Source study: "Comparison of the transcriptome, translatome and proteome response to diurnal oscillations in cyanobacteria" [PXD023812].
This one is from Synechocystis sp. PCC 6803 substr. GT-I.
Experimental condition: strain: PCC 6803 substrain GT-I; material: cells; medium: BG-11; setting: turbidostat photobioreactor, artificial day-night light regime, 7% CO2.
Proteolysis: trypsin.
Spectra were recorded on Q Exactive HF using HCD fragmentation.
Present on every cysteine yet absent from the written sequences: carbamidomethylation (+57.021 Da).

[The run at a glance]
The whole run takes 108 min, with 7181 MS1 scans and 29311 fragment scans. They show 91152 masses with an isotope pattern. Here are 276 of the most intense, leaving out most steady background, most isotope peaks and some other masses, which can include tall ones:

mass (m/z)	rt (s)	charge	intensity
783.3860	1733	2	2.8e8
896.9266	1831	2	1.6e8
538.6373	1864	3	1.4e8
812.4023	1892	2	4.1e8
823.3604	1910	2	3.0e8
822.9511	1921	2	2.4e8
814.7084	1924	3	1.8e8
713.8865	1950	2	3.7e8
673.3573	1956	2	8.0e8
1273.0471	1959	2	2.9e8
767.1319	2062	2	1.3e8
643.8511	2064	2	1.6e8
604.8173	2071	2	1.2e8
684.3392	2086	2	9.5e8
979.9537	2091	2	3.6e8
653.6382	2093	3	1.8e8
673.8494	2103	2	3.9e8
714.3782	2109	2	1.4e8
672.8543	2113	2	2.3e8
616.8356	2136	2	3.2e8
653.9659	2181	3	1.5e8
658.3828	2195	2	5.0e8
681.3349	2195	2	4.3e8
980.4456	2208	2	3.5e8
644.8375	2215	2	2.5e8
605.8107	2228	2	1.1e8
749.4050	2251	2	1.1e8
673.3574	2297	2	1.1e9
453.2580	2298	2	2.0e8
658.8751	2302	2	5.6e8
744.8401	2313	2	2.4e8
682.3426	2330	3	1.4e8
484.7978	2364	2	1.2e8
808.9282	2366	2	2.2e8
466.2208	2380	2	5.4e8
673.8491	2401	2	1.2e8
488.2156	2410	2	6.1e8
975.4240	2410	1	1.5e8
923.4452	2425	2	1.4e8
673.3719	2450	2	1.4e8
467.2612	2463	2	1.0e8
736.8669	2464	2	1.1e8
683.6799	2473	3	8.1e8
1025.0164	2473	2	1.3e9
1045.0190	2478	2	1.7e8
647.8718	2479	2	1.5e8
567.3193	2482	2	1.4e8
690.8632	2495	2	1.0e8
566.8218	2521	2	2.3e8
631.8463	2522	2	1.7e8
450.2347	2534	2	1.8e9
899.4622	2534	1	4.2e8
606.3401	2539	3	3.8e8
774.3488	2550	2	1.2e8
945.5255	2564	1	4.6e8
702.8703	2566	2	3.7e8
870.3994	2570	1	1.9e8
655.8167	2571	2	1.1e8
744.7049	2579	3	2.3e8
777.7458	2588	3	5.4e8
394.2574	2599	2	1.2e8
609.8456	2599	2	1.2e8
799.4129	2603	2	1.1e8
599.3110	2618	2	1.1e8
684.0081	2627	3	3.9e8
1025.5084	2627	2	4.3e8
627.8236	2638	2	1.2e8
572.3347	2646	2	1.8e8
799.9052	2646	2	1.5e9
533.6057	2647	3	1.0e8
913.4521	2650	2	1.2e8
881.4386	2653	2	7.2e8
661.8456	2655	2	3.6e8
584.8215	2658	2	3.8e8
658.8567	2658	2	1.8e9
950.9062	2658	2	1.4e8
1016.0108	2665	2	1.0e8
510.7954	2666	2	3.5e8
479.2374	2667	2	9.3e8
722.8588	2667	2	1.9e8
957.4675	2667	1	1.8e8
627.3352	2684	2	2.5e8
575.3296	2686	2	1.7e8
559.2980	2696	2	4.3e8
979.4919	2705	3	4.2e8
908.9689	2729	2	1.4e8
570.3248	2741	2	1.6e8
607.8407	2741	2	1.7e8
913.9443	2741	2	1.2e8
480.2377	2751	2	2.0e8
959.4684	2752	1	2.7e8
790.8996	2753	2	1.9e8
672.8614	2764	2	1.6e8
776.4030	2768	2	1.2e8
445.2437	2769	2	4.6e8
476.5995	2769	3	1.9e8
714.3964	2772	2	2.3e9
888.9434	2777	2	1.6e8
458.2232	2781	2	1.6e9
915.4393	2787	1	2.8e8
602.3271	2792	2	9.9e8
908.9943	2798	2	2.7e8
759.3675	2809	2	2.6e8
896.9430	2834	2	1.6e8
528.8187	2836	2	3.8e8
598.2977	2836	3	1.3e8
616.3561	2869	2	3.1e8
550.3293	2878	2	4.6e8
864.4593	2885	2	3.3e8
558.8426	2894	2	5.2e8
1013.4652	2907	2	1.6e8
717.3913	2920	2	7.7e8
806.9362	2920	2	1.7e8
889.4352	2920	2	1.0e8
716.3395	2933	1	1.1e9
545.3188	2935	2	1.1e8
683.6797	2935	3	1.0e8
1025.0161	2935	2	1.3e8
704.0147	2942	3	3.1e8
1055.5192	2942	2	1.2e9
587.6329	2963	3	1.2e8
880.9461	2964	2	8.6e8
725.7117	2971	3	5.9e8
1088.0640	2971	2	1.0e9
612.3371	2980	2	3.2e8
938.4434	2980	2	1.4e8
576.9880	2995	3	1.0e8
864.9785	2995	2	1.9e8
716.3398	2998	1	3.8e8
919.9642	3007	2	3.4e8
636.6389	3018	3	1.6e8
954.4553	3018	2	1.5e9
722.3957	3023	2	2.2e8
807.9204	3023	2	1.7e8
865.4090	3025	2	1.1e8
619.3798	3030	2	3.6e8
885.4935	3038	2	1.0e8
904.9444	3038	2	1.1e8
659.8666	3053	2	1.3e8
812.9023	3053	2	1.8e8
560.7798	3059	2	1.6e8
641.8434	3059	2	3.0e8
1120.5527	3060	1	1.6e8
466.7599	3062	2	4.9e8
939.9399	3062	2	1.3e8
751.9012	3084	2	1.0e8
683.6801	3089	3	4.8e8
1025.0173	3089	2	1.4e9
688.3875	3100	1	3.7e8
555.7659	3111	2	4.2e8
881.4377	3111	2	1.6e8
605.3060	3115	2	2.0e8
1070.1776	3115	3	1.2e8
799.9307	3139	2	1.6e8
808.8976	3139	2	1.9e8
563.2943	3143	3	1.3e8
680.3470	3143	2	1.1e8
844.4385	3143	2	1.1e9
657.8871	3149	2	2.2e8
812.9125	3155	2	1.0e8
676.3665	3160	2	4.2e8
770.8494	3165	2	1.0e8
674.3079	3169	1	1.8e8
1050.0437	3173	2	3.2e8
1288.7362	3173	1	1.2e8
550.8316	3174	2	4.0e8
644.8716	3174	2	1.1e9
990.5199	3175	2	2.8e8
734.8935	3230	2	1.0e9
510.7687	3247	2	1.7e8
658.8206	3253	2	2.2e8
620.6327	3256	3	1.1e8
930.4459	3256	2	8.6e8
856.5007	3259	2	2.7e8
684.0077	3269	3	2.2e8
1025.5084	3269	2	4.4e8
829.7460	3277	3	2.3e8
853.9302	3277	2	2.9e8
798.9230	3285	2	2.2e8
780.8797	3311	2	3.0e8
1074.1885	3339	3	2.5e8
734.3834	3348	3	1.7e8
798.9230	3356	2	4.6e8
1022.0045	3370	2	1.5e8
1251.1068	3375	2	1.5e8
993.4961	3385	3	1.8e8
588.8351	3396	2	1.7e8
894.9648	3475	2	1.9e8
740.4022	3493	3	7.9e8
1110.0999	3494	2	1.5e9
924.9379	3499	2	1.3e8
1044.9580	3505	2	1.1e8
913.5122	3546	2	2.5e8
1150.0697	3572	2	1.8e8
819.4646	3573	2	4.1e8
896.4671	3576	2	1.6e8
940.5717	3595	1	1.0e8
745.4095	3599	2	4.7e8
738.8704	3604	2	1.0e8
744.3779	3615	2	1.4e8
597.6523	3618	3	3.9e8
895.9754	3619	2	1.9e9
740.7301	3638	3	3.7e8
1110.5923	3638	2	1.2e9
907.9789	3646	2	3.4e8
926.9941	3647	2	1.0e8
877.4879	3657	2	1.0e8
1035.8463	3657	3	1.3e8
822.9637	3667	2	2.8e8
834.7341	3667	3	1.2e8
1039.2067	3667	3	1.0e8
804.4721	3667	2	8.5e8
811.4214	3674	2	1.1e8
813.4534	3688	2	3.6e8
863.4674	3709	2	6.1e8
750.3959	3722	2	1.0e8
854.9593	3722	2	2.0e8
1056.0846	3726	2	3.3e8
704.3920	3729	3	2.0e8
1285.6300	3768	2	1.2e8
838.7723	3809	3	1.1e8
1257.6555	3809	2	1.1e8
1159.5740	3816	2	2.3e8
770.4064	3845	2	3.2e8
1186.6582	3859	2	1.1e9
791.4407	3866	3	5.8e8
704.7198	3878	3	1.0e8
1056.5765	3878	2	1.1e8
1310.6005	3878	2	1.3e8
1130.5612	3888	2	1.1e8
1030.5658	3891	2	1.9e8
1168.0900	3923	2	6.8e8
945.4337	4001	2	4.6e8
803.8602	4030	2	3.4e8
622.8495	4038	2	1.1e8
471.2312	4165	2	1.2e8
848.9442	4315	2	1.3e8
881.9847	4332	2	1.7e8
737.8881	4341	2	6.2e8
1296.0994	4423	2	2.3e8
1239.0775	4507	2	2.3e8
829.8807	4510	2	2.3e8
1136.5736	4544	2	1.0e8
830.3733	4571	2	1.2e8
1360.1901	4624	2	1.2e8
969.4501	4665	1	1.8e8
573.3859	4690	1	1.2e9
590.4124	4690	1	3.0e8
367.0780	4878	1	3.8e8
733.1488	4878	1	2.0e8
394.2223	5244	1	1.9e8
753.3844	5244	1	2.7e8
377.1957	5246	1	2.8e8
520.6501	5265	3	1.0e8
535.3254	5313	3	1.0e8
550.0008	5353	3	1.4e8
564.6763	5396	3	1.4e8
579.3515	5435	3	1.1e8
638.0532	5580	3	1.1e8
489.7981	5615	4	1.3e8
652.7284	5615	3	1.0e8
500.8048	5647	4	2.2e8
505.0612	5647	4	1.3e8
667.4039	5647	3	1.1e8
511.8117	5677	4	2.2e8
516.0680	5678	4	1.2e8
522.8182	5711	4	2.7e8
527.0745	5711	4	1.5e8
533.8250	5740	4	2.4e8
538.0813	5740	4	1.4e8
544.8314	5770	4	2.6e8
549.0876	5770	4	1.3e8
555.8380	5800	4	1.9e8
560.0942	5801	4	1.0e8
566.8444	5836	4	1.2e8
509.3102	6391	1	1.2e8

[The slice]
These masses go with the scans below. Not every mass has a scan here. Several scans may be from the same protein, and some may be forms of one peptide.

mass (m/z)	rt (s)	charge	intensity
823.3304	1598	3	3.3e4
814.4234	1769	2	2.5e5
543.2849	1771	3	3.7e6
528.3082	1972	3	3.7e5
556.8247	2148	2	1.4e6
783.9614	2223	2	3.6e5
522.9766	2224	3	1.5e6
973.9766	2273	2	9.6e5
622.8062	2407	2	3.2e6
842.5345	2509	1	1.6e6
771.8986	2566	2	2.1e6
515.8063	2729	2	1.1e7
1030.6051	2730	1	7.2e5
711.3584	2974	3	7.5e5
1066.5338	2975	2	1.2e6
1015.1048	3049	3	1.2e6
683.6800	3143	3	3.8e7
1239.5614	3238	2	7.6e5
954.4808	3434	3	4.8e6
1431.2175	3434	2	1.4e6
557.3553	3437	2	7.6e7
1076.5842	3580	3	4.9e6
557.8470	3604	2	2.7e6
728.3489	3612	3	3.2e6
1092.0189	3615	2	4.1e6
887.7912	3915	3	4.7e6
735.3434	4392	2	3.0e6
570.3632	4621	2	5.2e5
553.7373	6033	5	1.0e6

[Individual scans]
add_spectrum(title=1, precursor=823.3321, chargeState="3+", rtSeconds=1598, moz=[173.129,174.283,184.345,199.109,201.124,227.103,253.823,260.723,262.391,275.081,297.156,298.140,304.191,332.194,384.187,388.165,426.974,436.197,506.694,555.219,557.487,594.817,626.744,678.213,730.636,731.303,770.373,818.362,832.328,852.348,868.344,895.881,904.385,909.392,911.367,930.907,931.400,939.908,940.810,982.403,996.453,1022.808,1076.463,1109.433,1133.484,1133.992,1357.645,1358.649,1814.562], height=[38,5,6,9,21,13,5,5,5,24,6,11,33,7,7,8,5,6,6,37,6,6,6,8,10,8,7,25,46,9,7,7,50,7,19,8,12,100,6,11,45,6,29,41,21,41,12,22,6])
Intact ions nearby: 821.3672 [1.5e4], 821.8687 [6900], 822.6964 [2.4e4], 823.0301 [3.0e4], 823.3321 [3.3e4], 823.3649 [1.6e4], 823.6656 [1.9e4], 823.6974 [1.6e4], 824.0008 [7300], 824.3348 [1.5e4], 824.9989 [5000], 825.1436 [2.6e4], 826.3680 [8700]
Ranked matches: unidentified

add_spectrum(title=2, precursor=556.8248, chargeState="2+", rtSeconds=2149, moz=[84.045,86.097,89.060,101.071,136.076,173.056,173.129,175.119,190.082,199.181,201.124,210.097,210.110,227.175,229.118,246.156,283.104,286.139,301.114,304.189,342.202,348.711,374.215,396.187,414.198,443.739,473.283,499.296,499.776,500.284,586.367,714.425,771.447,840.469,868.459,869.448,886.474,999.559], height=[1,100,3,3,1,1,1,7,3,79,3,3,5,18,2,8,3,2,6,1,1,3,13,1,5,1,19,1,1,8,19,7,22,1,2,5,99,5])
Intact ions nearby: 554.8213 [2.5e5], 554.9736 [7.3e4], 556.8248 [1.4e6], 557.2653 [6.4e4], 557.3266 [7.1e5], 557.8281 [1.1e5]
Ranked matches:
1. LLN(deam)GQLVQAR (near certain)
Marked peaks: 84.045 -> Imm-Q-NH3; 86.097 -> Imm-L/I; 101.071 -> Imm-Q; 173.056 -> int(N(deam)G); 175.119 -> y1; 199.181 -> a2; 201.124 -> int(LN(deam)-CO); 227.175 -> b2; 229.118 -> int(LN(deam)); 246.156 -> y2; 286.139 -> int(LN(deam)G); 301.114 -> int(N(deam)GQ); 342.202 -> b3; 374.215 -> y3; 414.198 -> int(LN(deam)GQ); 443.739 -> y8^2; 473.283 -> y4; 500.284 -> y9^2; 586.367 -> y5; 714.425 -> y6; 771.447 -> y7; 869.448 -> y8-NH3; 886.474 -> y8; 999.559 -> y9

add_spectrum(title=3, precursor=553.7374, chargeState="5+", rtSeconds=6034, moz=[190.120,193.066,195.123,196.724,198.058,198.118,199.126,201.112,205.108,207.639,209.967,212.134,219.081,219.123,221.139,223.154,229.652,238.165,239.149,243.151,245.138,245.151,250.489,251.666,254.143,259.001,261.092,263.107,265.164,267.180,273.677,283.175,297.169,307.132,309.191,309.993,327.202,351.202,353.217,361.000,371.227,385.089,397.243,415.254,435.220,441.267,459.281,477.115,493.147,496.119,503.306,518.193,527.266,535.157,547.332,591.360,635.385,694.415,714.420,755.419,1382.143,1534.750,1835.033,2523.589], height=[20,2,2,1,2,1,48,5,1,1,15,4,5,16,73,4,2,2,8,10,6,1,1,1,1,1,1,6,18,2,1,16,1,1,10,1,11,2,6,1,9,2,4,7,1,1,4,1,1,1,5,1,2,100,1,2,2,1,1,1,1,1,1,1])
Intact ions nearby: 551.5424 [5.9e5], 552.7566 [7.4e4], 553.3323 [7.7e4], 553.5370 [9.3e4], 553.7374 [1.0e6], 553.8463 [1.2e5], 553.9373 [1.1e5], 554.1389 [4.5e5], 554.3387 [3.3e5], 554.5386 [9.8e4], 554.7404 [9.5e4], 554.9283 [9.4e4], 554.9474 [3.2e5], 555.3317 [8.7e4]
Ranked matches: unassigned

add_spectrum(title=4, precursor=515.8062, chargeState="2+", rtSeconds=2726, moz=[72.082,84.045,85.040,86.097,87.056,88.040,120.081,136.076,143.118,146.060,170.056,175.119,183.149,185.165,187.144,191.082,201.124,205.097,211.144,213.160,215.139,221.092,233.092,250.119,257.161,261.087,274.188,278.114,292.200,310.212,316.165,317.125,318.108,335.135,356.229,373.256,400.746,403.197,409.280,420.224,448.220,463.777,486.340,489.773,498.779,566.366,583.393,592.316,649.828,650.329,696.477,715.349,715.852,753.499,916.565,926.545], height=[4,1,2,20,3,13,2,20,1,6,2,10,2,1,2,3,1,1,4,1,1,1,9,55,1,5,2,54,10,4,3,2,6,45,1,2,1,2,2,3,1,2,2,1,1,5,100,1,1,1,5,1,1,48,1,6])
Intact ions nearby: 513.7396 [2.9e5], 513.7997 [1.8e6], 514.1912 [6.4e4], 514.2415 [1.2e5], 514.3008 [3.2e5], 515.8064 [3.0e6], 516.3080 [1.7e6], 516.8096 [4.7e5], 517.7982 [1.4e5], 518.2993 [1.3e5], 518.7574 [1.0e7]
Ranked matches:
1. NYGIPLVVR (near certain)
Marked peaks: 72.082 -> Imm-V; 86.097 -> Imm-L/I; 87.056 -> a1; 136.076 -> Imm-Y; 175.119 -> y1; 183.149 -> int(IP-CO); 185.165 -> int(LV-CO); 211.144 -> int(IP); 213.160 -> int(LV); 221.092 -> int(YG); 250.119 -> a2; 257.161 -> y2-NH3; 261.087 -> b2-NH3; 274.188 -> y2; 278.114 -> b2; 292.200 -> y5^2; 310.212 -> int(PLV); 317.125 -> b3-H2O; 318.108 -> b3-NH3; 335.135 -> b3; 356.229 -> y3-NH3; 373.256 -> y3; 409.280 -> int(PLVV); 420.224 -> a4; 448.220 -> b4; 486.340 -> y4; 566.366 -> y5-NH3; 583.393 -> y5; 696.477 -> y6; 753.499 -> y7; 916.565 -> y8

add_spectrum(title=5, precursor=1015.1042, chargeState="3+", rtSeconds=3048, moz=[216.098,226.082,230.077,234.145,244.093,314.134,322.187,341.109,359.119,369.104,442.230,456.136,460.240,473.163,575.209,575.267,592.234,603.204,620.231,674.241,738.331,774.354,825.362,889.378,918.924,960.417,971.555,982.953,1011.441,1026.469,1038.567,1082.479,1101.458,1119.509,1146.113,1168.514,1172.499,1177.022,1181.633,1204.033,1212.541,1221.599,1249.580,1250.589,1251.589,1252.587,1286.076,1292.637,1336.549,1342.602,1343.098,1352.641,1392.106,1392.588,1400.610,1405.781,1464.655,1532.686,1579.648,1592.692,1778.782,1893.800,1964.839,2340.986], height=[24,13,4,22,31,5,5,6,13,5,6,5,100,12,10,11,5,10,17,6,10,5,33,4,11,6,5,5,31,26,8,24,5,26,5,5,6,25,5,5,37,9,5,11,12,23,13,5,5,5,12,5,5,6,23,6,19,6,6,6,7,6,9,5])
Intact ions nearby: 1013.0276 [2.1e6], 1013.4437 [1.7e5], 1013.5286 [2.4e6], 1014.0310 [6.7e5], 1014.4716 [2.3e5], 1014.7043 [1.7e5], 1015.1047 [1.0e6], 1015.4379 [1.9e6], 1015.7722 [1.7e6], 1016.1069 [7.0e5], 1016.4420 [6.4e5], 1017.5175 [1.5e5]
Ranked matches:
1. NEDNFADWSQTRDPDGLAWSYDPESK (near certain)
Marked peaks: 216.098 -> a2; 226.082 -> b2-H2O; 230.077 -> int(DN); 234.145 -> y2; 244.093 -> b2; 314.134 -> int(PES); 341.109 -> b3-H2O; 359.119 -> b3; 442.230 -> y4-H2O; 456.136 -> b4-NH3; 460.240 -> y4; 473.163 -> b4; 575.267 -> y5; 592.234 -> a5; 603.204 -> b5-NH3; 620.231 -> b5; 674.241 -> b6-NH3; 738.331 -> y6; 825.362 -> y7; 918.924 -> y16^2; 982.953 -> y17^2; 1011.441 -> y8; 1026.469 -> y18^2; 1082.479 -> y9; 1101.458 -> b19-NH3^2; 1119.509 -> y19^2; 1168.514 -> y20-NH3^2; 1177.022 -> y20^2; 1204.033 -> y21-NH3^2; 1212.541 -> y21^2; 1252.587 -> y11; 1286.076 -> y22^2; 1343.098 -> y23^2; 1392.106 -> y24-NH3^2; 1400.610 -> y24^2; 1464.655 -> y13; 1579.648 -> b13

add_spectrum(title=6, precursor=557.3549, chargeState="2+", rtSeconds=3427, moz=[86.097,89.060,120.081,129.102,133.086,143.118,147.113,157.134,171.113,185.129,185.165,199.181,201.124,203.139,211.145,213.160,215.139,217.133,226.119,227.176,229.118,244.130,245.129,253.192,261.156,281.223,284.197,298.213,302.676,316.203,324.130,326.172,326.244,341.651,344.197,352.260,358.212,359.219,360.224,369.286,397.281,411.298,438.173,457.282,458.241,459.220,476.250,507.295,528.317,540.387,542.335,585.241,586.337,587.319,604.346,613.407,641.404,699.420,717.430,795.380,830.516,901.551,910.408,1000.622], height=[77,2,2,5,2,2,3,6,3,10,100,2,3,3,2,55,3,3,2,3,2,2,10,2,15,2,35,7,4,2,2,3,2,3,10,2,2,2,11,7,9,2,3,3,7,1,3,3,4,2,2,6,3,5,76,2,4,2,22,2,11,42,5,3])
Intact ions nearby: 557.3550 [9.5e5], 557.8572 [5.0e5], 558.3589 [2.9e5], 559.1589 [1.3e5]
Ranked matches:
1. LVALLPFVNK (near certain)
Marked peaks: 86.097 -> Imm-L/I; 120.081 -> Imm-F; 129.102 -> y1-H2O; 143.118 -> int(VA-CO); 147.113 -> y1; 157.134 -> int(AL-CO); 171.113 -> int(VA); 185.129 -> int(AL); 185.165 -> a2; 199.181 -> int(LL-CO); 211.145 -> int(LP); 213.160 -> b2; 217.133 -> int(PF-CO); 227.176 -> int(LL); 244.130 -> y2-NH3; 245.129 -> int(PF); 261.156 -> y2; 284.197 -> b3; 298.213 -> int(ALL); 302.676 -> y5^2; 344.197 -> int(PFV); 358.212 -> int(LPF); 359.219 -> y6^2; 360.224 -> y3; 369.286 -> a4; 397.281 -> b4; 457.282 -> int(LPFV); 458.241 -> int(PFVN); 507.295 -> y4; 587.319 -> y5-NH3; 604.346 -> y5; 717.430 -> y6; 830.516 -> y7; 901.551 -> y8; 1000.622 -> y9

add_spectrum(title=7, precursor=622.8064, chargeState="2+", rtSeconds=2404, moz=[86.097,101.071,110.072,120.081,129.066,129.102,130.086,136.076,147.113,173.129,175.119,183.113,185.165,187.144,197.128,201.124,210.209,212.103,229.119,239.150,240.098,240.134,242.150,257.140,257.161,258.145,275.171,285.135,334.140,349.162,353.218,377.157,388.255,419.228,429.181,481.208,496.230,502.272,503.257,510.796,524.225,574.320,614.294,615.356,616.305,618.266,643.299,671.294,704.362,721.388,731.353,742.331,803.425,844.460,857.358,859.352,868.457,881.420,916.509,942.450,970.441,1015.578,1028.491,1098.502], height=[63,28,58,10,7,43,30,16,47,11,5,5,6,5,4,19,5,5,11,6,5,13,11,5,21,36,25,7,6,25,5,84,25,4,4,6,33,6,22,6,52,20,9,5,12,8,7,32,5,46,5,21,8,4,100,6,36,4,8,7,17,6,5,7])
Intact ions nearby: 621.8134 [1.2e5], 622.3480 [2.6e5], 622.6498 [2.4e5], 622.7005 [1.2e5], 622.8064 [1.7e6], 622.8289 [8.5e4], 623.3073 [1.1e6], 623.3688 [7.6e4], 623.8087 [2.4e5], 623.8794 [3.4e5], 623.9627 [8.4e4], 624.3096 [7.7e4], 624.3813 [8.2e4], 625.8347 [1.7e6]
Ranked matches:
1. (pyro)-QQHFFADIQK (near certain)
Marked peaks: 86.097 -> Imm-L/I; 101.071 -> Imm-Q; 110.072 -> Imm-H; 120.081 -> Imm-F; 129.102 -> y1-H2O; 130.086 -> y1-NH3; 147.113 -> y1; 201.124 -> int(DI-CO); 212.103 -> a2; 229.119 -> int(DI); 240.098 -> b2; 242.150 -> int(IQ); 257.140 -> int(HF-CO); 257.161 -> y2-H2O; 258.145 -> y2-NH3; 275.171 -> y2; 285.135 -> int(HF); 334.140 -> int(FAD); 349.162 -> a3; 377.157 -> b3; 388.255 -> y3; 429.181 -> b7^2; 481.208 -> int(FFAD); 496.230 -> a4; 503.257 -> y8^2; 524.225 -> b4; 574.320 -> y5; 614.294 -> prec-NH3^2; 643.299 -> a5; 671.294 -> b5; 704.362 -> y6-NH3; 721.388 -> y6; 742.331 -> b6; 857.358 -> b7; 868.457 -> y7; 942.450 -> a8; 970.441 -> b8; 1098.502 -> b9

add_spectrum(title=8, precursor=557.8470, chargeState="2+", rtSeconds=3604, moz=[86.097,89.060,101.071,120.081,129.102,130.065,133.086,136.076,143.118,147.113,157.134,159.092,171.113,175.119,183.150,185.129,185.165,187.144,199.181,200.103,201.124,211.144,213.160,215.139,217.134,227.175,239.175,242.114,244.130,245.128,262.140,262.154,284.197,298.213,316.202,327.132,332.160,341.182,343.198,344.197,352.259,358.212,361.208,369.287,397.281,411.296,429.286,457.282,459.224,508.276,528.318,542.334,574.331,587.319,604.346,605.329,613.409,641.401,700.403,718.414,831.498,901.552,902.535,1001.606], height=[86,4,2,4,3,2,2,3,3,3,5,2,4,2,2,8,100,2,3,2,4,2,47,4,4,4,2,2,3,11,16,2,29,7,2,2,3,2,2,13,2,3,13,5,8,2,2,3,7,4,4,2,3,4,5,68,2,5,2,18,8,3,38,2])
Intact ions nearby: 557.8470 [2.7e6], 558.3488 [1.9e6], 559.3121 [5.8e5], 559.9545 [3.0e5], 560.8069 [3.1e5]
Against scan 6, this peptide measures about 0.98 Da heavier. The peaks in common include scan 6's b2, b3, b4 and y1. Moved by the same mass: scan 6's y2 to 262.140, y3 to 361.208, y4 to 508.276, y5 to 605.329, y6 to 718.414.
Ranked matches:
1. LVALLPFVN(deam)K (near certain)
Marked peaks: 86.097 -> Imm-L/I; 120.081 -> Imm-F; 129.102 -> y1-H2O; 143.118 -> int(VA-CO); 147.113 -> y1; 157.134 -> int(AL-CO); 171.113 -> int(VA); 183.150 -> int(LP-CO); 185.129 -> int(AL); 185.165 -> a2; 199.181 -> int(LL-CO); 211.144 -> int(LP); 213.160 -> b2; 217.134 -> int(PF-CO); 227.175 -> int(LL); 244.130 -> y2-H2O; 245.128 -> int(PF); 262.140 -> y2; 284.197 -> b3; 298.213 -> int(ALL); 343.198 -> y3-H2O; 344.197 -> int(PFV); 358.212 -> int(LPF); 361.208 -> y3; 369.287 -> a4; 397.281 -> b4; 457.282 -> int(LPFV); 459.224 -> int(PFVN(deam)); 508.276 -> y4; 605.329 -> y5; 718.414 -> y6; 831.498 -> y7; 902.535 -> y8; 1001.606 -> y9

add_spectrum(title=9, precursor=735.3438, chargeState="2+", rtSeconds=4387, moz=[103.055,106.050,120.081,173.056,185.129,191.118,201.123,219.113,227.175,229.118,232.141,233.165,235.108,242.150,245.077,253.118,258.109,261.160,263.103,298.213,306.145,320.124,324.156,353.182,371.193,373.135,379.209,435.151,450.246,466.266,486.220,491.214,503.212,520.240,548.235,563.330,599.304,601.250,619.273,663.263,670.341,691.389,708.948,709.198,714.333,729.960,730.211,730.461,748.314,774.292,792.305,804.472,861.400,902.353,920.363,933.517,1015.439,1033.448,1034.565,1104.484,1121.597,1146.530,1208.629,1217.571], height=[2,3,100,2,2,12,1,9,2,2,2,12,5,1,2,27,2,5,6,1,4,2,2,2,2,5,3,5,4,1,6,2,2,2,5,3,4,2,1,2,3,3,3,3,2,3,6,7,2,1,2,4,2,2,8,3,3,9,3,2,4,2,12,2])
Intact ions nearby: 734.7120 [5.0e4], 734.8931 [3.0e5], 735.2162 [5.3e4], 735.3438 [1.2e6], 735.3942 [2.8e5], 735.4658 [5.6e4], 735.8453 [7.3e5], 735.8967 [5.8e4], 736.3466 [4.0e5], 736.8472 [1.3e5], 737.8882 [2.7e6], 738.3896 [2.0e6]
Ranked matches:
1. GDFDLDEQILAFS (near certain)
Marked peaks: 106.050 -> y1; 120.081 -> Imm-F; 173.056 -> b2; 185.129 -> int(LA); 191.118 -> int(AF-CO); 201.123 -> int(DL-CO); 219.113 -> int(AF); 227.175 -> int(IL); 229.118 -> int(DL); 235.108 -> y2-H2O; 242.150 -> int(QI); 245.077 -> int(DE); 253.118 -> y2; 258.109 -> int(EQ); 263.103 -> int(DF); 298.213 -> int(ILA); 306.145 -> y3-H2O; 320.124 -> b3; 324.156 -> y3; 353.182 -> int(EQI-H2O); 371.193 -> int(EQI); 373.135 -> int(DEQ); 435.151 -> b4; 486.220 -> int(LDEQ); 491.214 -> int(DFDL); 520.240 -> a5; 548.235 -> b5; 663.263 -> b6; 774.292 -> b7-H2O; 792.305 -> b7; 902.353 -> b8-H2O; 920.363 -> b8; 1015.439 -> b9-H2O; 1033.448 -> b9; 1146.530 -> b10; 1217.571 -> b11
Another precursor seems to contribute: FLSSTELQIAFGR, charge 2, m/z 734.89; its peaks: 232.141 -> y2; 261.160 -> b2; 379.209 -> y3; 450.246 -> y4; 563.330 -> y5; 691.389 -> y6; 804.472 -> y7; 933.517 -> y8; 1034.565 -> y9; 1121.597 -> y10; 1208.629 -> y11

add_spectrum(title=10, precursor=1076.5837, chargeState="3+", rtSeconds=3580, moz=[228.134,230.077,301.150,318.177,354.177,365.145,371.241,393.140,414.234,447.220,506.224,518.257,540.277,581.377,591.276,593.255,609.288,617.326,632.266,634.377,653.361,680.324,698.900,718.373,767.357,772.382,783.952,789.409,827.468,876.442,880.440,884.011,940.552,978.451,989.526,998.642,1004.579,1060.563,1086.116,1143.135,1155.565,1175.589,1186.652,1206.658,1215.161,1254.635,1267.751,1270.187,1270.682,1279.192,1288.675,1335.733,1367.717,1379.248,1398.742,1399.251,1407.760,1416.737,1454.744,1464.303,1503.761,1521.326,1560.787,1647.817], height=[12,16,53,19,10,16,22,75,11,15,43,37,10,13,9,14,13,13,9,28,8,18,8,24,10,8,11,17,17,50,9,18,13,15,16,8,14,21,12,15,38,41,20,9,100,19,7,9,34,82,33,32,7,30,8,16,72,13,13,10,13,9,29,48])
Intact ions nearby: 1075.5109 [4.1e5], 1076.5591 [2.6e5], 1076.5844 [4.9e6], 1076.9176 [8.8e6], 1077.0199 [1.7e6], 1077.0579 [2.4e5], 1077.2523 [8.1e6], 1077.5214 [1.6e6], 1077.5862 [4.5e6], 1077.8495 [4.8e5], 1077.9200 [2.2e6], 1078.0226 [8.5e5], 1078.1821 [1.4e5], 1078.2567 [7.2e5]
Ranked matches:
1. SVNLGSIQGSNYQILSGLEPGDRVITAGLLR (near certain)
Marked peaks: 228.134 -> int(NL); 301.150 -> b3; 365.145 -> int(SNY); 414.234 -> b4; 540.277 -> b6-H2O; 634.377 -> y12^2; 653.361 -> b7-H2O; 698.900 -> y13^2; 783.952 -> y15^2; 827.468 -> y16^2; 884.011 -> y17^2; 940.552 -> y18^2; 998.642 -> y9; 1004.579 -> y19^2; 1086.116 -> y20^2; 1143.135 -> y21^2; 1186.652 -> y22^2; 1206.658 -> y23-NH3^2; 1215.161 -> y23^2; 1267.751 -> y12; 1270.187 -> y24-H2O^2; 1270.682 -> y24-NH3^2; 1279.192 -> y24^2; 1335.733 -> y25^2; 1379.248 -> y26^2; 1399.251 -> y27-NH3^2; 1407.760 -> y27^2; 1464.303 -> y28^2; 1521.326 -> y29^2

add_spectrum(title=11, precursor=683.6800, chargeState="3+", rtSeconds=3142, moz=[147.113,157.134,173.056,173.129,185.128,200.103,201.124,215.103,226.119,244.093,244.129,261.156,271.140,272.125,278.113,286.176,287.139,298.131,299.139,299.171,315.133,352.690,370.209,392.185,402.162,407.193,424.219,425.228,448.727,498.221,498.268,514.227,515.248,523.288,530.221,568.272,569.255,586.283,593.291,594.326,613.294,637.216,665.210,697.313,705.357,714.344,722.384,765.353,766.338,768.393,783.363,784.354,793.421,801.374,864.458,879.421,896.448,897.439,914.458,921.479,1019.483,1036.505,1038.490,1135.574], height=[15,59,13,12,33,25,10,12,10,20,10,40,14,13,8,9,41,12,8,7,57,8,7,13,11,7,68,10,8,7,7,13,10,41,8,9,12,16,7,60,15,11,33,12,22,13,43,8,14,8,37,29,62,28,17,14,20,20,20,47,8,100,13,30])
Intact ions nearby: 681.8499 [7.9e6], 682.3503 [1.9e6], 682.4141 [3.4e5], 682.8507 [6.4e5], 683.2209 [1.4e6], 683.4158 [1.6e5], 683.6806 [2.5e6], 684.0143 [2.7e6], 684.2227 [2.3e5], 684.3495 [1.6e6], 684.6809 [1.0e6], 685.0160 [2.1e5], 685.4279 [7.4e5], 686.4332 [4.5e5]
Ranked matches: unassigned

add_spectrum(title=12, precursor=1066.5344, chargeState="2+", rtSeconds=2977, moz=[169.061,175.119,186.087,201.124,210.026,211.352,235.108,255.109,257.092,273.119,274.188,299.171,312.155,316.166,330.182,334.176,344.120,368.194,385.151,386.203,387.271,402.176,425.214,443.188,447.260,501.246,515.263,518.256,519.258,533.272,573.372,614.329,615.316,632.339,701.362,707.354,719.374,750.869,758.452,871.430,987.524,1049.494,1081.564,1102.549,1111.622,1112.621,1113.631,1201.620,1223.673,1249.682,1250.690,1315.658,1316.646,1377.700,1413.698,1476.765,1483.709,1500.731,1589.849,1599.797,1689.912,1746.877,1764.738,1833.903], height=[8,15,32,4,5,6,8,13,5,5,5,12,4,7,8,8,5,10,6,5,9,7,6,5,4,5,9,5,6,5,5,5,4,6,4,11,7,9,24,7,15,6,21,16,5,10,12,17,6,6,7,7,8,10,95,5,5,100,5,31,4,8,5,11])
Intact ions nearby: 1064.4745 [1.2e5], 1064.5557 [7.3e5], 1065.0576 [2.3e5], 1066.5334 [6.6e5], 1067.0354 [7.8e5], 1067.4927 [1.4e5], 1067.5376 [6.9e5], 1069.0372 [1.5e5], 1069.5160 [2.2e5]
Ranked matches:
1. GQISFVSPDVDNDGQSVLVR (near certain)
Marked peaks: 169.061 -> b2-NH3; 175.119 -> y1; 186.087 -> b2; 201.124 -> int(IS); 235.108 -> int(SF); 255.109 -> int(GQS-H2O); 273.119 -> int(GQS); 274.188 -> y2; 299.171 -> b3; 312.155 -> int(PDV); 316.166 -> int(SFV-H2O); 334.176 -> int(SFV); 368.194 -> b4-H2O; 386.203 -> b4; 387.271 -> y3; 447.260 -> int(ISFV); 515.263 -> b5-H2O; 533.272 -> b5; 573.372 -> y5; 614.329 -> b6-H2O; 615.316 -> b6-NH3; 632.339 -> b6; 701.362 -> b7-H2O; 707.354 -> y13^2; 719.374 -> b7; 750.869 -> y14^2; 758.452 -> y7; 987.524 -> y9; 1102.549 -> y10; 1201.620 -> y11; 1316.646 -> y12; 1413.698 -> y13; 1483.709 -> y14-NH3; 1500.731 -> y14; 1599.797 -> y15; 1746.877 -> y16; 1833.903 -> y17

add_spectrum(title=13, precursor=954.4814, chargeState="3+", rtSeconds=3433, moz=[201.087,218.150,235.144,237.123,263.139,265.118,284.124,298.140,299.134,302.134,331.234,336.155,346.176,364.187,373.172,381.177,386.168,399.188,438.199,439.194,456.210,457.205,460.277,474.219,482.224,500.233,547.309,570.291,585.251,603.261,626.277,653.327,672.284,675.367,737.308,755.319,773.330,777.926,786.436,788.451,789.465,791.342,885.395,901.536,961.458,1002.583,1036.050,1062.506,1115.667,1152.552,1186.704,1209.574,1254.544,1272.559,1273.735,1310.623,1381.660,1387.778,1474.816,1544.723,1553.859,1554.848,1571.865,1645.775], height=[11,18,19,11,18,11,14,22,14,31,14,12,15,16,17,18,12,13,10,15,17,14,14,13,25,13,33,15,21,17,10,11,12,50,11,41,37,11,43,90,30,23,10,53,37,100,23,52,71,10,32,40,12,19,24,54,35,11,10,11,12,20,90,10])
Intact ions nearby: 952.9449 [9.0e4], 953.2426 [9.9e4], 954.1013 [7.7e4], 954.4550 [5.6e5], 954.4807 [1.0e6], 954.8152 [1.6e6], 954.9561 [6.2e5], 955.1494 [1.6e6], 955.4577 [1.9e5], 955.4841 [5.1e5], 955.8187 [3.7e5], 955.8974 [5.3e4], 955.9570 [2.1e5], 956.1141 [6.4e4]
Ranked matches:
1. TAEATESTPAETTPSNSALTLIQSELAK (near certain)
Marked peaks: 201.087 -> int(AE); 218.150 -> y2; 284.124 -> b3-H2O; 298.140 -> int(PAE); 299.134 -> int(PSN); 302.134 -> b3; 331.234 -> y3; 373.172 -> b4; 386.168 -> int(PSNS); 399.188 -> int(TPAE); 456.210 -> b5-H2O; 457.205 -> int(PSNSA); 460.277 -> y4; 474.219 -> b5; 500.233 -> int(PAETT); 547.309 -> y5; 570.291 -> int(PSNSAL); 585.251 -> b6-H2O; 603.261 -> b6; 672.284 -> b7-H2O; 675.367 -> y6; 773.330 -> b8-H2O; 777.926 -> y15-NH3^2; 786.436 -> y15^2; 788.451 -> y7; 791.342 -> b8; 901.536 -> y8; 1002.583 -> y9; 1036.050 -> y20^2; 1115.667 -> y10; 1186.704 -> y11; 1272.559 -> b13-H2O; 1273.735 -> y12; 1387.778 -> y13; 1474.816 -> y14; 1553.859 -> y15-H2O; 1554.848 -> y15-NH3; 1571.865 -> y15
Another precursor seems to contribute: YVTYATFTGDASVLEDR, charge 2, m/z 954.46; its peaks: 263.139 -> b2; 364.187 -> b3; 961.458 -> y9; 1062.506 -> y10; 1209.574 -> y11; 1310.623 -> y12; 1381.660 -> y13; 1544.723 -> y14; 1645.775 -> y15

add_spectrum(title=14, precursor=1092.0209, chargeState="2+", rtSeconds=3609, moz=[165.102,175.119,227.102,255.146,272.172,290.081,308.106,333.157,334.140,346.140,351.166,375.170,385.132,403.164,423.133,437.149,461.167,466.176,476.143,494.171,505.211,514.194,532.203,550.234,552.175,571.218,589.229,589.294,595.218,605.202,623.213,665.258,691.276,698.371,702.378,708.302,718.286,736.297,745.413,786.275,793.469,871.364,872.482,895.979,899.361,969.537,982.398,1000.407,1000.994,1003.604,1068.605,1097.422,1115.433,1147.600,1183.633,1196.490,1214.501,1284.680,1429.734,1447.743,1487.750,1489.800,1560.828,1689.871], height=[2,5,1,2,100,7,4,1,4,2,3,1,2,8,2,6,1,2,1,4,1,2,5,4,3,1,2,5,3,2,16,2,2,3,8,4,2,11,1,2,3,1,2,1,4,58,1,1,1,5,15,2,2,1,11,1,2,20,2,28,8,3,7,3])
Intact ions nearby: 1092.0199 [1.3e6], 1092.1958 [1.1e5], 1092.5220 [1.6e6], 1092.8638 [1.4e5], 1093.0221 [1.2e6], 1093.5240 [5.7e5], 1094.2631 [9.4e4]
Ranked matches:
1. ADFCEIYTDVPGILTTDPR (near certain)
Marked peaks: 175.119 -> y1; 255.146 -> y2-NH3; 272.172 -> y2; 290.081 -> int(CE); 308.106 -> int(FC); 334.140 -> b3; 403.164 -> int(CEI); 423.133 -> int(DFC); 437.149 -> int(FCE); 466.176 -> a4; 494.171 -> b4; 550.234 -> int(FCEI); 552.175 -> int(DFCE); 589.294 -> y5; 595.218 -> a5; 605.202 -> b5-H2O; 623.213 -> b5; 702.378 -> y6; 708.302 -> a6; 718.286 -> b6-H2O; 736.297 -> b6; 871.364 -> a7; 872.482 -> y8; 899.361 -> b7; 969.537 -> y9; 982.398 -> b8-H2O; 1000.407 -> b8; 1068.605 -> y10; 1097.422 -> b9-H2O; 1115.433 -> b9; 1183.633 -> y11; 1196.490 -> b10-H2O; 1214.501 -> b10; 1284.680 -> y12; 1429.734 -> y13-H2O; 1447.743 -> y13; 1560.828 -> y14; 1689.871 -> y15

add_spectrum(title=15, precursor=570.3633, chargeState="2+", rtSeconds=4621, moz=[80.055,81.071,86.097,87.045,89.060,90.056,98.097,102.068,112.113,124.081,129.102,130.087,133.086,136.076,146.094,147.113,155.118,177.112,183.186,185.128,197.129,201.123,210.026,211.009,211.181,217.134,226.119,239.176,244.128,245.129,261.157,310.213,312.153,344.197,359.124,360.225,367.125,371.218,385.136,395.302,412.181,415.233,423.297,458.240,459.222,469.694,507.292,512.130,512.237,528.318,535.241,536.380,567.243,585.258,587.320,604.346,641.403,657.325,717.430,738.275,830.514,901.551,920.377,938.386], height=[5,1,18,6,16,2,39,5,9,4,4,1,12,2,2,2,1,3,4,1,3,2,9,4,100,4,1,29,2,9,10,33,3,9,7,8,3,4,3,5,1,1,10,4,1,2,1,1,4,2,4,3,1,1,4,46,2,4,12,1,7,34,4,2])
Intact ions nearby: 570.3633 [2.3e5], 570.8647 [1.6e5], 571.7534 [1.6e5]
Compared with scan 6, this peptide measures about 26.02 Da heavier. The peaks in common include that scan's y1, y2, y3, y4, y5, y6, y7 and y8. Moved by the same mass: scan 6's b2 to 239.176, b3 to 310.213, b4 to 423.297.
Ranked matches:
1. (+26)-LVALLPFVNK (very likely)
Marked peaks: 86.097 -> Imm-L/I; 112.113 -> a1; 129.102 -> y1-H2O; 130.087 -> y1-NH3; 147.113 -> y1; 185.128 -> int(AL); 211.181 -> a2; 217.134 -> int(PF-CO); 239.176 -> b2; 244.128 -> y2-NH3; 245.129 -> int(PF); 261.157 -> y2; 310.213 -> b3; 344.197 -> int(PFV); 360.225 -> y3; 395.302 -> a4; 423.297 -> b4; 458.240 -> int(PFVN); 507.292 -> y4; 536.380 -> b5; 587.320 -> y5-NH3; 604.346 -> y5; 717.430 -> y6; 830.514 -> y7; 901.551 -> y8

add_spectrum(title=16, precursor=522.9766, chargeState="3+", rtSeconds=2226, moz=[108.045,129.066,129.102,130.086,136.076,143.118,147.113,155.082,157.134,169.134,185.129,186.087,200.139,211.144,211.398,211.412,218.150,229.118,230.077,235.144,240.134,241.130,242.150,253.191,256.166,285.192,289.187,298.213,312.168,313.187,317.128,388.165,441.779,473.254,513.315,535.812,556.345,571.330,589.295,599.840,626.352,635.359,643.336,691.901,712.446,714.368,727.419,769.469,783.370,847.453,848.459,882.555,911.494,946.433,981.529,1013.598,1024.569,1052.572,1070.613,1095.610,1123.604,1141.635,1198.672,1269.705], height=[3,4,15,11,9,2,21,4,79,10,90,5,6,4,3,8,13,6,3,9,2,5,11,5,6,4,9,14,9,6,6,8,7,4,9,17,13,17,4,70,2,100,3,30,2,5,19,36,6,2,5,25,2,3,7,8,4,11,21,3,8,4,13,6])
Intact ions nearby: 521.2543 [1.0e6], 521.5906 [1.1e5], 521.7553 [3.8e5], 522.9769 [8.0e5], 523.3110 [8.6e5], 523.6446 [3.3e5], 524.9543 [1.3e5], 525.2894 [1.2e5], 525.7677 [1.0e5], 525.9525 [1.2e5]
Ranked matches:
1. IAIAGAGMIGRPGIAAK (near certain)
Marked peaks: 129.066 -> int(AG); 129.102 -> y1-H2O; 130.086 -> y1-NH3; 147.113 -> y1; 155.082 -> int(PG); 157.134 -> a2; 185.129 -> b2; 186.087 -> int(GAG); 200.139 -> y2-H2O; 218.150 -> y2; 242.150 -> int(IAG); 256.166 -> int(AIA); 289.187 -> y3; 298.213 -> b3; 313.187 -> int(AIAG); 317.128 -> int(GAGM); 441.779 -> y9^2; 535.812 -> y11^2; 556.345 -> y6; 571.330 -> y12^2; 599.840 -> y13^2; 635.359 -> y14^2; 691.901 -> y15^2; 712.446 -> y7; 727.419 -> y16^2; 769.469 -> y8; 882.555 -> y9; 1013.598 -> y10; 1070.613 -> y11; 1198.672 -> y13; 1269.705 -> y14

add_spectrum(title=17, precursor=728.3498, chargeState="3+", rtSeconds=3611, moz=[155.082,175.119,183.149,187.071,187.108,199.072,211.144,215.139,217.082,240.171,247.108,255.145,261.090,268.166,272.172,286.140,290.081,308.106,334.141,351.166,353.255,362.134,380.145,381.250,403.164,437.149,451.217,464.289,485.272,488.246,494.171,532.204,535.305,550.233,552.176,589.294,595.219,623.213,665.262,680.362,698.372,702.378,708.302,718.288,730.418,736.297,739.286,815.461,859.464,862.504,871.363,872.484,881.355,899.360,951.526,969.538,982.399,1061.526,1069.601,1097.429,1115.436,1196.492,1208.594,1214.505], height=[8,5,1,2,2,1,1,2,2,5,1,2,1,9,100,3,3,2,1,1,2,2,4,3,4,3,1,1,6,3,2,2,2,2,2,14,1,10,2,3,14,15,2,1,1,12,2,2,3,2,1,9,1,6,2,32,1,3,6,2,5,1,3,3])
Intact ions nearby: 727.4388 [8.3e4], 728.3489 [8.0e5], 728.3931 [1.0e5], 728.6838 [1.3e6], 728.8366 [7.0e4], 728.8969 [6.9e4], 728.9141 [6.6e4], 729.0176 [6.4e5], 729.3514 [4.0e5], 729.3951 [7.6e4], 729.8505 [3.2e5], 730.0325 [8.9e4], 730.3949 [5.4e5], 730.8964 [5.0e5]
The same neutral mass as scan 14, at another charge and at about the same time. Recurring here: scan 14's b9, b10, y1, y2, y5, y6, y8 and y9.
Ranked matches:
1. ADFCEIYTDVPGILTTDPR (near certain)
Marked peaks: 155.082 -> int(PG); 175.119 -> y1; 187.071 -> b2; 199.072 -> int(TD-H2O); 215.139 -> int(LT); 217.082 -> int(TD); 255.145 -> y2-NH3; 268.166 -> int(PGI); 272.172 -> y2; 290.081 -> int(CE); 308.106 -> int(FC); 334.141 -> b3; 362.134 -> int(YTD-H2O); 380.145 -> int(YTD); 381.250 -> int(PGIL); 403.164 -> int(CEI); 437.149 -> int(FCE); 485.272 -> y9^2; 488.246 -> y4; 494.171 -> b4; 550.233 -> int(FCEI); 552.176 -> int(DFCE); 589.294 -> y5; 595.219 -> a5; 623.213 -> b5; 702.378 -> y6; 708.302 -> a6; 718.288 -> b6-H2O; 736.297 -> b6; 815.461 -> y7; 871.363 -> a7; 872.484 -> y8; 881.355 -> b7-H2O; 899.360 -> b7; 951.526 -> y9-H2O; 969.538 -> y9; 982.399 -> b8-H2O; 1097.429 -> b9-H2O; 1115.436 -> b9; 1196.492 -> b10-H2O; 1214.505 -> b10

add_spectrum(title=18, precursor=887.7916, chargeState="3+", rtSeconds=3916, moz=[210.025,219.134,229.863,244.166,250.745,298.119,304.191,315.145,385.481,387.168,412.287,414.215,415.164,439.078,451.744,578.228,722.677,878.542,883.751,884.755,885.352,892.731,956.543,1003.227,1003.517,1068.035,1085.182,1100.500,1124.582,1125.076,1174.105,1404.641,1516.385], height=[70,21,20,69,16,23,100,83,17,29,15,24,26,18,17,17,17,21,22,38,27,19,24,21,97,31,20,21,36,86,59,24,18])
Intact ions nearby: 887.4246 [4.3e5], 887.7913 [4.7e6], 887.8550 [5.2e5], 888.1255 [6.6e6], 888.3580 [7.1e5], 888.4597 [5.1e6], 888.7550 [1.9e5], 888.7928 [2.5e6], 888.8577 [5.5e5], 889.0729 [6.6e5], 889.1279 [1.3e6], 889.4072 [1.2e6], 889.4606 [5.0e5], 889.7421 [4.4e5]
Ranked matches:
1. WQVLEPTEVRDFTTLMGTLEAPK (very likely)
Marked peaks: 244.166 -> y2; 298.119 -> b2-NH3; 315.145 -> b2; 414.215 -> b3; 1003.517 -> y18^2; 1068.035 -> y19^2; 1124.582 -> y20^2; 1125.076 -> y20^2 13C

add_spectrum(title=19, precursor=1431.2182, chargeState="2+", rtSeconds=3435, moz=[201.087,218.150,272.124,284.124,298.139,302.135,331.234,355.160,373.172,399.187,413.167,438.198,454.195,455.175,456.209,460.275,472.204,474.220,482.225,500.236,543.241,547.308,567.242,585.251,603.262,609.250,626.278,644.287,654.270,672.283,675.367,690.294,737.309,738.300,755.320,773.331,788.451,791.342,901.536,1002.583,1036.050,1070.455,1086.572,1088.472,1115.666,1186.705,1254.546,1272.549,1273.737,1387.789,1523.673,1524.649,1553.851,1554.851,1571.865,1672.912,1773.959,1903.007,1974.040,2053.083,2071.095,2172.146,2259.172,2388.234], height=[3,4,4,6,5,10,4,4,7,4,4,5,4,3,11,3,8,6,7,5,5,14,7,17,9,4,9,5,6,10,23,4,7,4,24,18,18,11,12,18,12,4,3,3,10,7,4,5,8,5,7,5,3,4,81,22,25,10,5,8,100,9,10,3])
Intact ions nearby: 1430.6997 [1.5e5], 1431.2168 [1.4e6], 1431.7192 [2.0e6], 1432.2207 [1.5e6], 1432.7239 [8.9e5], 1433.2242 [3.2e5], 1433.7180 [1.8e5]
Same neutral mass as scan 13, at another charge and at about the same time. The peaks in common include that scan's y8, y9, y10, y11, y12, y13, y15 and y20^2.
Ranked matches:
1. TAEATESTPAETTPSNSALTLIQSELAK (near certain)
Marked peaks: 201.087 -> int(AE); 218.150 -> y2; 272.124 -> int(AEA); 284.124 -> b3-H2O; 298.139 -> int(PAE); 302.135 -> b3; 331.234 -> y3; 355.160 -> b4-H2O; 373.172 -> b4; 399.187 -> int(TPAE); 456.209 -> b5-H2O; 460.275 -> y4; 474.220 -> b5; 500.236 -> int(PAETT); 547.308 -> y5; 585.251 -> b6-H2O; 603.262 -> b6; 672.283 -> b7-H2O; 675.367 -> y6; 690.294 -> b7; 773.331 -> b8-H2O; 788.451 -> y7; 791.342 -> b8; 901.536 -> y8; 1002.583 -> y9; 1036.050 -> y20^2; 1070.455 -> b11-H2O; 1086.572 -> y21^2; 1088.472 -> b11; 1115.666 -> y10; 1186.705 -> y11; 1272.549 -> b13-H2O; 1273.737 -> y12; 1387.789 -> y13; 1553.851 -> y15-H2O; 1554.851 -> y15-NH3; 1571.865 -> y15; 1672.912 -> y16; 1773.959 -> y17; 1903.007 -> y18; 1974.040 -> y19; 2053.083 -> y20-H2O; 2071.095 -> y20; 2172.146 -> y21; 2259.172 -> y22; 2388.234 -> y23

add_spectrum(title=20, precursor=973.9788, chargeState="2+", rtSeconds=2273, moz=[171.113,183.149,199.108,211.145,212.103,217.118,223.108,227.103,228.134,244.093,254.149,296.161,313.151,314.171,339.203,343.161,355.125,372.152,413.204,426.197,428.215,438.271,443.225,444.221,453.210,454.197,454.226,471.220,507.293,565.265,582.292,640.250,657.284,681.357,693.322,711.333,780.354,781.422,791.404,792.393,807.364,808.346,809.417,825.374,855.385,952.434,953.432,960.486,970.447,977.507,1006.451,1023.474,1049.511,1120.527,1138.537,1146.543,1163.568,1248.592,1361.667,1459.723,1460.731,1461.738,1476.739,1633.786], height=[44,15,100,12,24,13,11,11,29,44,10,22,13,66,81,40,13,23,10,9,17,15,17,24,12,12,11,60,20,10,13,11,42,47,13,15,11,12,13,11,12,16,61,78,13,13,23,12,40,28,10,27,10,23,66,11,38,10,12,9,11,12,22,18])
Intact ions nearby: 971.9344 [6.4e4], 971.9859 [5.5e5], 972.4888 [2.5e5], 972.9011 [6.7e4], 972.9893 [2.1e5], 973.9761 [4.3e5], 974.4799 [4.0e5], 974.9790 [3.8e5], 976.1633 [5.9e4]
Ranked matches:
1. VQDGAPIQPAPTEGSANPTP (near certain)
Marked peaks: 183.149 -> int(PI-CO); 199.108 -> y2-H2O; 211.145 -> int(PI); 212.103 -> int(NP); 217.118 -> y2; 228.134 -> b2; 244.093 -> int(QD); 296.161 -> y3-H2O; 313.151 -> int(NPT); 314.171 -> y3; 339.203 -> int(PIQ); 343.161 -> b3; 372.152 -> int(QDGA); 428.215 -> y4; 443.225 -> a5; 453.210 -> b5-H2O; 454.197 -> b5-NH3; 471.220 -> b5; 507.293 -> int(PIQPA); 681.357 -> b7; 781.422 -> a8; 791.404 -> b8-H2O; 792.393 -> b8-NH3; 809.417 -> b8; 855.385 -> y9-H2O; 952.434 -> y10-H2O; 960.486 -> b10-NH3; 970.447 -> y10; 977.507 -> b10; 1023.474 -> y11-H2O; 1120.527 -> y12-H2O; 1138.537 -> y12; 1248.592 -> y13-H2O; 1361.667 -> b14; 1476.739 -> y15; 1633.786 -> b17

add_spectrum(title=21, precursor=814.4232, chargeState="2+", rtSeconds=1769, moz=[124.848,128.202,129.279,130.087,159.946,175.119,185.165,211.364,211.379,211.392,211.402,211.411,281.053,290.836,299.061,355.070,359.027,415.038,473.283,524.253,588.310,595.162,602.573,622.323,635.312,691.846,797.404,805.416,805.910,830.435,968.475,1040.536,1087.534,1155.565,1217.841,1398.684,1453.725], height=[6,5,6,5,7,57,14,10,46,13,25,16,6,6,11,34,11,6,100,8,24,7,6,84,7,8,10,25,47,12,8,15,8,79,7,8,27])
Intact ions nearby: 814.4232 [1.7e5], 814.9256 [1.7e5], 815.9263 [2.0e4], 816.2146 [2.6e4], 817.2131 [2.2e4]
Ranked matches:
1. IVGDRQELEDNLAR (near certain)
Marked peaks: 175.119 -> y1; 185.165 -> a2; 473.283 -> y4; 588.310 -> y5; 622.323 -> y10^2; 635.312 -> b11^2; 691.846 -> b12^2; 805.416 -> prec-H2O^2; 805.910 -> prec-NH3^2; 830.435 -> y7; 1040.536 -> b9; 1087.534 -> y9; 1155.565 -> b10; 1453.725 -> b13

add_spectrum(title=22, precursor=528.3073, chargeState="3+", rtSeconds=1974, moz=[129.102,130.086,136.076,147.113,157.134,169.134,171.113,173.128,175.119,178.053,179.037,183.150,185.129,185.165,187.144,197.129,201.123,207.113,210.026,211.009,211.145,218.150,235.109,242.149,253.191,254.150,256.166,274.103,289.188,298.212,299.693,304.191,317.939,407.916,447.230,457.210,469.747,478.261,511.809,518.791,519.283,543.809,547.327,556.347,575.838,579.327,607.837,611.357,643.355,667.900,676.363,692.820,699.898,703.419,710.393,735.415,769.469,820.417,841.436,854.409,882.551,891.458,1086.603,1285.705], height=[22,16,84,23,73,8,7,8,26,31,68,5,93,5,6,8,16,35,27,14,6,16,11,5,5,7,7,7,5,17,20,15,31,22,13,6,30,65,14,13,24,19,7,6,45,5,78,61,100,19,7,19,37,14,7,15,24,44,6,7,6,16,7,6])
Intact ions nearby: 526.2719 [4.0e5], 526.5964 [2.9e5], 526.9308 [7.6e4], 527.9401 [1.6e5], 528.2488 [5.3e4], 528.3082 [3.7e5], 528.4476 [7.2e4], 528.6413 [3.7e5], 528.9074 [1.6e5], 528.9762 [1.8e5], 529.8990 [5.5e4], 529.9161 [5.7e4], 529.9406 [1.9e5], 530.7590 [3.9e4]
Relative to scan 16, the neutral mass is about 15.99 Da heavier. The peaks in common include that scan's b2, b3, y1, y2, y3, y6, y8 and y9. Shifted by that mass, divided by the ion's charge: that scan's y11 to 1086.603, y11^2 to 543.809, y12^2 to 579.327, y13^2 to 607.837, y14 to 1285.705.
Ranked matches:
1. IAIAGAGM(ox)IGRPGIAAK (near certain)
Marked peaks: 129.102 -> y1-H2O; 130.086 -> y1-NH3; 147.113 -> y1; 157.134 -> a2; 185.129 -> b2; 201.123 -> y2-NH3; 218.150 -> y2; 242.149 -> int(IAG); 256.166 -> int(AIA); 289.188 -> y3; 298.212 -> b3; 511.809 -> y11-CH4SO^2; 543.809 -> y11^2; 547.327 -> y12-CH4SO^2; 556.347 -> y6; 575.838 -> y13-CH4SO^2; 579.327 -> y12^2; 607.837 -> y13^2; 611.357 -> y14-CH4SO^2; 643.355 -> y14^2; 667.900 -> y15-CH4SO^2; 699.898 -> y15^2; 703.419 -> y16-CH4SO^2; 710.393 -> b16-NH3^2; 735.415 -> y16^2; 769.469 -> y8; 882.551 -> y9; 1086.603 -> y11; 1285.705 -> y14

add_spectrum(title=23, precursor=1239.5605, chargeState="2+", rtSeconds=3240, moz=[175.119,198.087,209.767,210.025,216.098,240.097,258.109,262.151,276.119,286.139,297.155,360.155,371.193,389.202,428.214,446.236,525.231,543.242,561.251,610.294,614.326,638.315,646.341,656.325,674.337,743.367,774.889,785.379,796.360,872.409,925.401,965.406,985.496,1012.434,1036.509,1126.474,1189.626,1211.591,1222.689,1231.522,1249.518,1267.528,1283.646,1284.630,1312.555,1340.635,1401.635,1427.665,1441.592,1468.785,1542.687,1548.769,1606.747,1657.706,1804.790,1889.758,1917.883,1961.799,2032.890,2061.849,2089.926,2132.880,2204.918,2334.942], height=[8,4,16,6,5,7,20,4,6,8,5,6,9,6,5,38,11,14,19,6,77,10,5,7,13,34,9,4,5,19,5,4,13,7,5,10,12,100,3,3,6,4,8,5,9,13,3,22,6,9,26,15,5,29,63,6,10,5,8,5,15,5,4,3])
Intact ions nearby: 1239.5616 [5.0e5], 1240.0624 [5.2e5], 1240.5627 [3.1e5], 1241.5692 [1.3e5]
Ranked matches:
1. SSTLGDIFDDSEPELEEPAPSSR (near certain)
Marked peaks: 175.119 -> y1; 258.109 -> b3-H2O; 262.151 -> y2; 276.119 -> b3; 286.139 -> int(LGD); 371.193 -> b4-H2O; 389.202 -> b4; 428.214 -> b5-H2O; 446.236 -> y4; 543.242 -> b6-H2O; 561.251 -> b6; 614.326 -> y6; 646.341 -> a7; 656.325 -> b7-H2O; 674.337 -> b7; 743.367 -> y7; 872.409 -> y8; 985.496 -> y9; 1211.591 -> y11; 1249.518 -> b12-H2O; 1267.528 -> b12; 1340.635 -> y12; 1427.665 -> y13; 1542.687 -> y14; 1657.706 -> y15; 1804.790 -> y16; 1917.883 -> y17; 2032.890 -> b19; 2089.926 -> y19

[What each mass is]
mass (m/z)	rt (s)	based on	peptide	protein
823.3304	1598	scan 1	not assigned	-
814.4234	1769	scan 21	IVGDRQELEDNLAR	pdxH
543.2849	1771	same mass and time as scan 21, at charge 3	IVGDRQELEDNLAR	pdxH
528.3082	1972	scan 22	IAIAGAGM(ox)IGRPGIAAK	lysC
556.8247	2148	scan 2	LLN(deam)GQLVQAR	Sll1053 protein (P72647)
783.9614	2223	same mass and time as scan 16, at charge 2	IAIAGAGMIGRPGIAAK	lysC
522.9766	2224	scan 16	IAIAGAGMIGRPGIAAK	lysC
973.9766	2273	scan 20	VQDGAPIQPAPTEGSANPTP	Sll1053 protein (P72647)
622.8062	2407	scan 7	(pyro)-QQHFFADIQK	UDP-glucose 4-epimerase (P73424)
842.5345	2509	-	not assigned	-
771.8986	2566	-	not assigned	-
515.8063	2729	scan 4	NYGIPLVVR	lysC
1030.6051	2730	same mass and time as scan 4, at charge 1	NYGIPLVVR	lysC
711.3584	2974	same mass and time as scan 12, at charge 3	GQISFVSPDVDNDGQSVLVR	Sll1053 protein (P72647)
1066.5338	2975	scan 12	GQISFVSPDVDNDGQSVLVR	Sll1053 protein (P72647)
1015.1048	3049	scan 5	NEDNFADWSQTRDPDGLAWSYDPESK	Slr0637 protein (Q55715)
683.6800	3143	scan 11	not assigned	-
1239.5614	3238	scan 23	SSTLGDIFDDSEPELEEPAPSSR	Slr0637 protein (Q55715)
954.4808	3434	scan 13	TAEATESTPAETTPSNSALTLIQSELAK	Slr0637 protein (Q55715)
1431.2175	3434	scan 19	TAEATESTPAETTPSNSALTLIQSELAK	Slr0637 protein (Q55715)
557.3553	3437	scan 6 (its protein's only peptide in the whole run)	LVALLPFVNK	rpsR (rests on one peptide)
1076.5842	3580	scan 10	SVNLGSIQGSNYQILSGLEPGDRVITAGLLR	Sll1053 protein (P72647)
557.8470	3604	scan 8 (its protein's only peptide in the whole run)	LVALLPFVN(deam)K	rpsR (rests on one peptide)
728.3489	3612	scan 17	ADFCEIYTDVPGILTTDPR	lysC
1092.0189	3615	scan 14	ADFCEIYTDVPGILTTDPR	lysC
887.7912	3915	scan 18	WQVLEPTEVRDFTTLMGTLEAPK	Sll1053 protein (P72647)
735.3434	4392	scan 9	GDFDLDEQILAFS	UDP-glucose 4-epimerase (P73424)
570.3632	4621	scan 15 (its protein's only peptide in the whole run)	(+26)-LVALLPFVNK	rpsR (rests on one peptide)
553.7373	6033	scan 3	not assigned	-

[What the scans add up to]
- Scans 2, 10, 12, 18 and 20: 5 peptides of Sll1053 protein (sll1053, P72647). These scans cover residues 81-103, 385-404, 414-423 and 470-520 of its 520 residues.
- Scans 4, 14, 16, 17 and 22: 3 peptides of aspartate kinase (lysC, P74569). These scans cover residues 168-186, 223-231 and 358-374 of its 600 residues.
- Scans 5, 13, 19 and 23: 3 peptides of Slr0637 protein (slr0637, Q55715). These scans cover residues 119-141, 190-217 and 231-256 of its 261 residues.
- Scans 7 and 9: 2 peptides of UDP-glucose 4-epimerase (slr1540, P73424). These scans cover residues 255-264 and 299-311 of its 311 residues.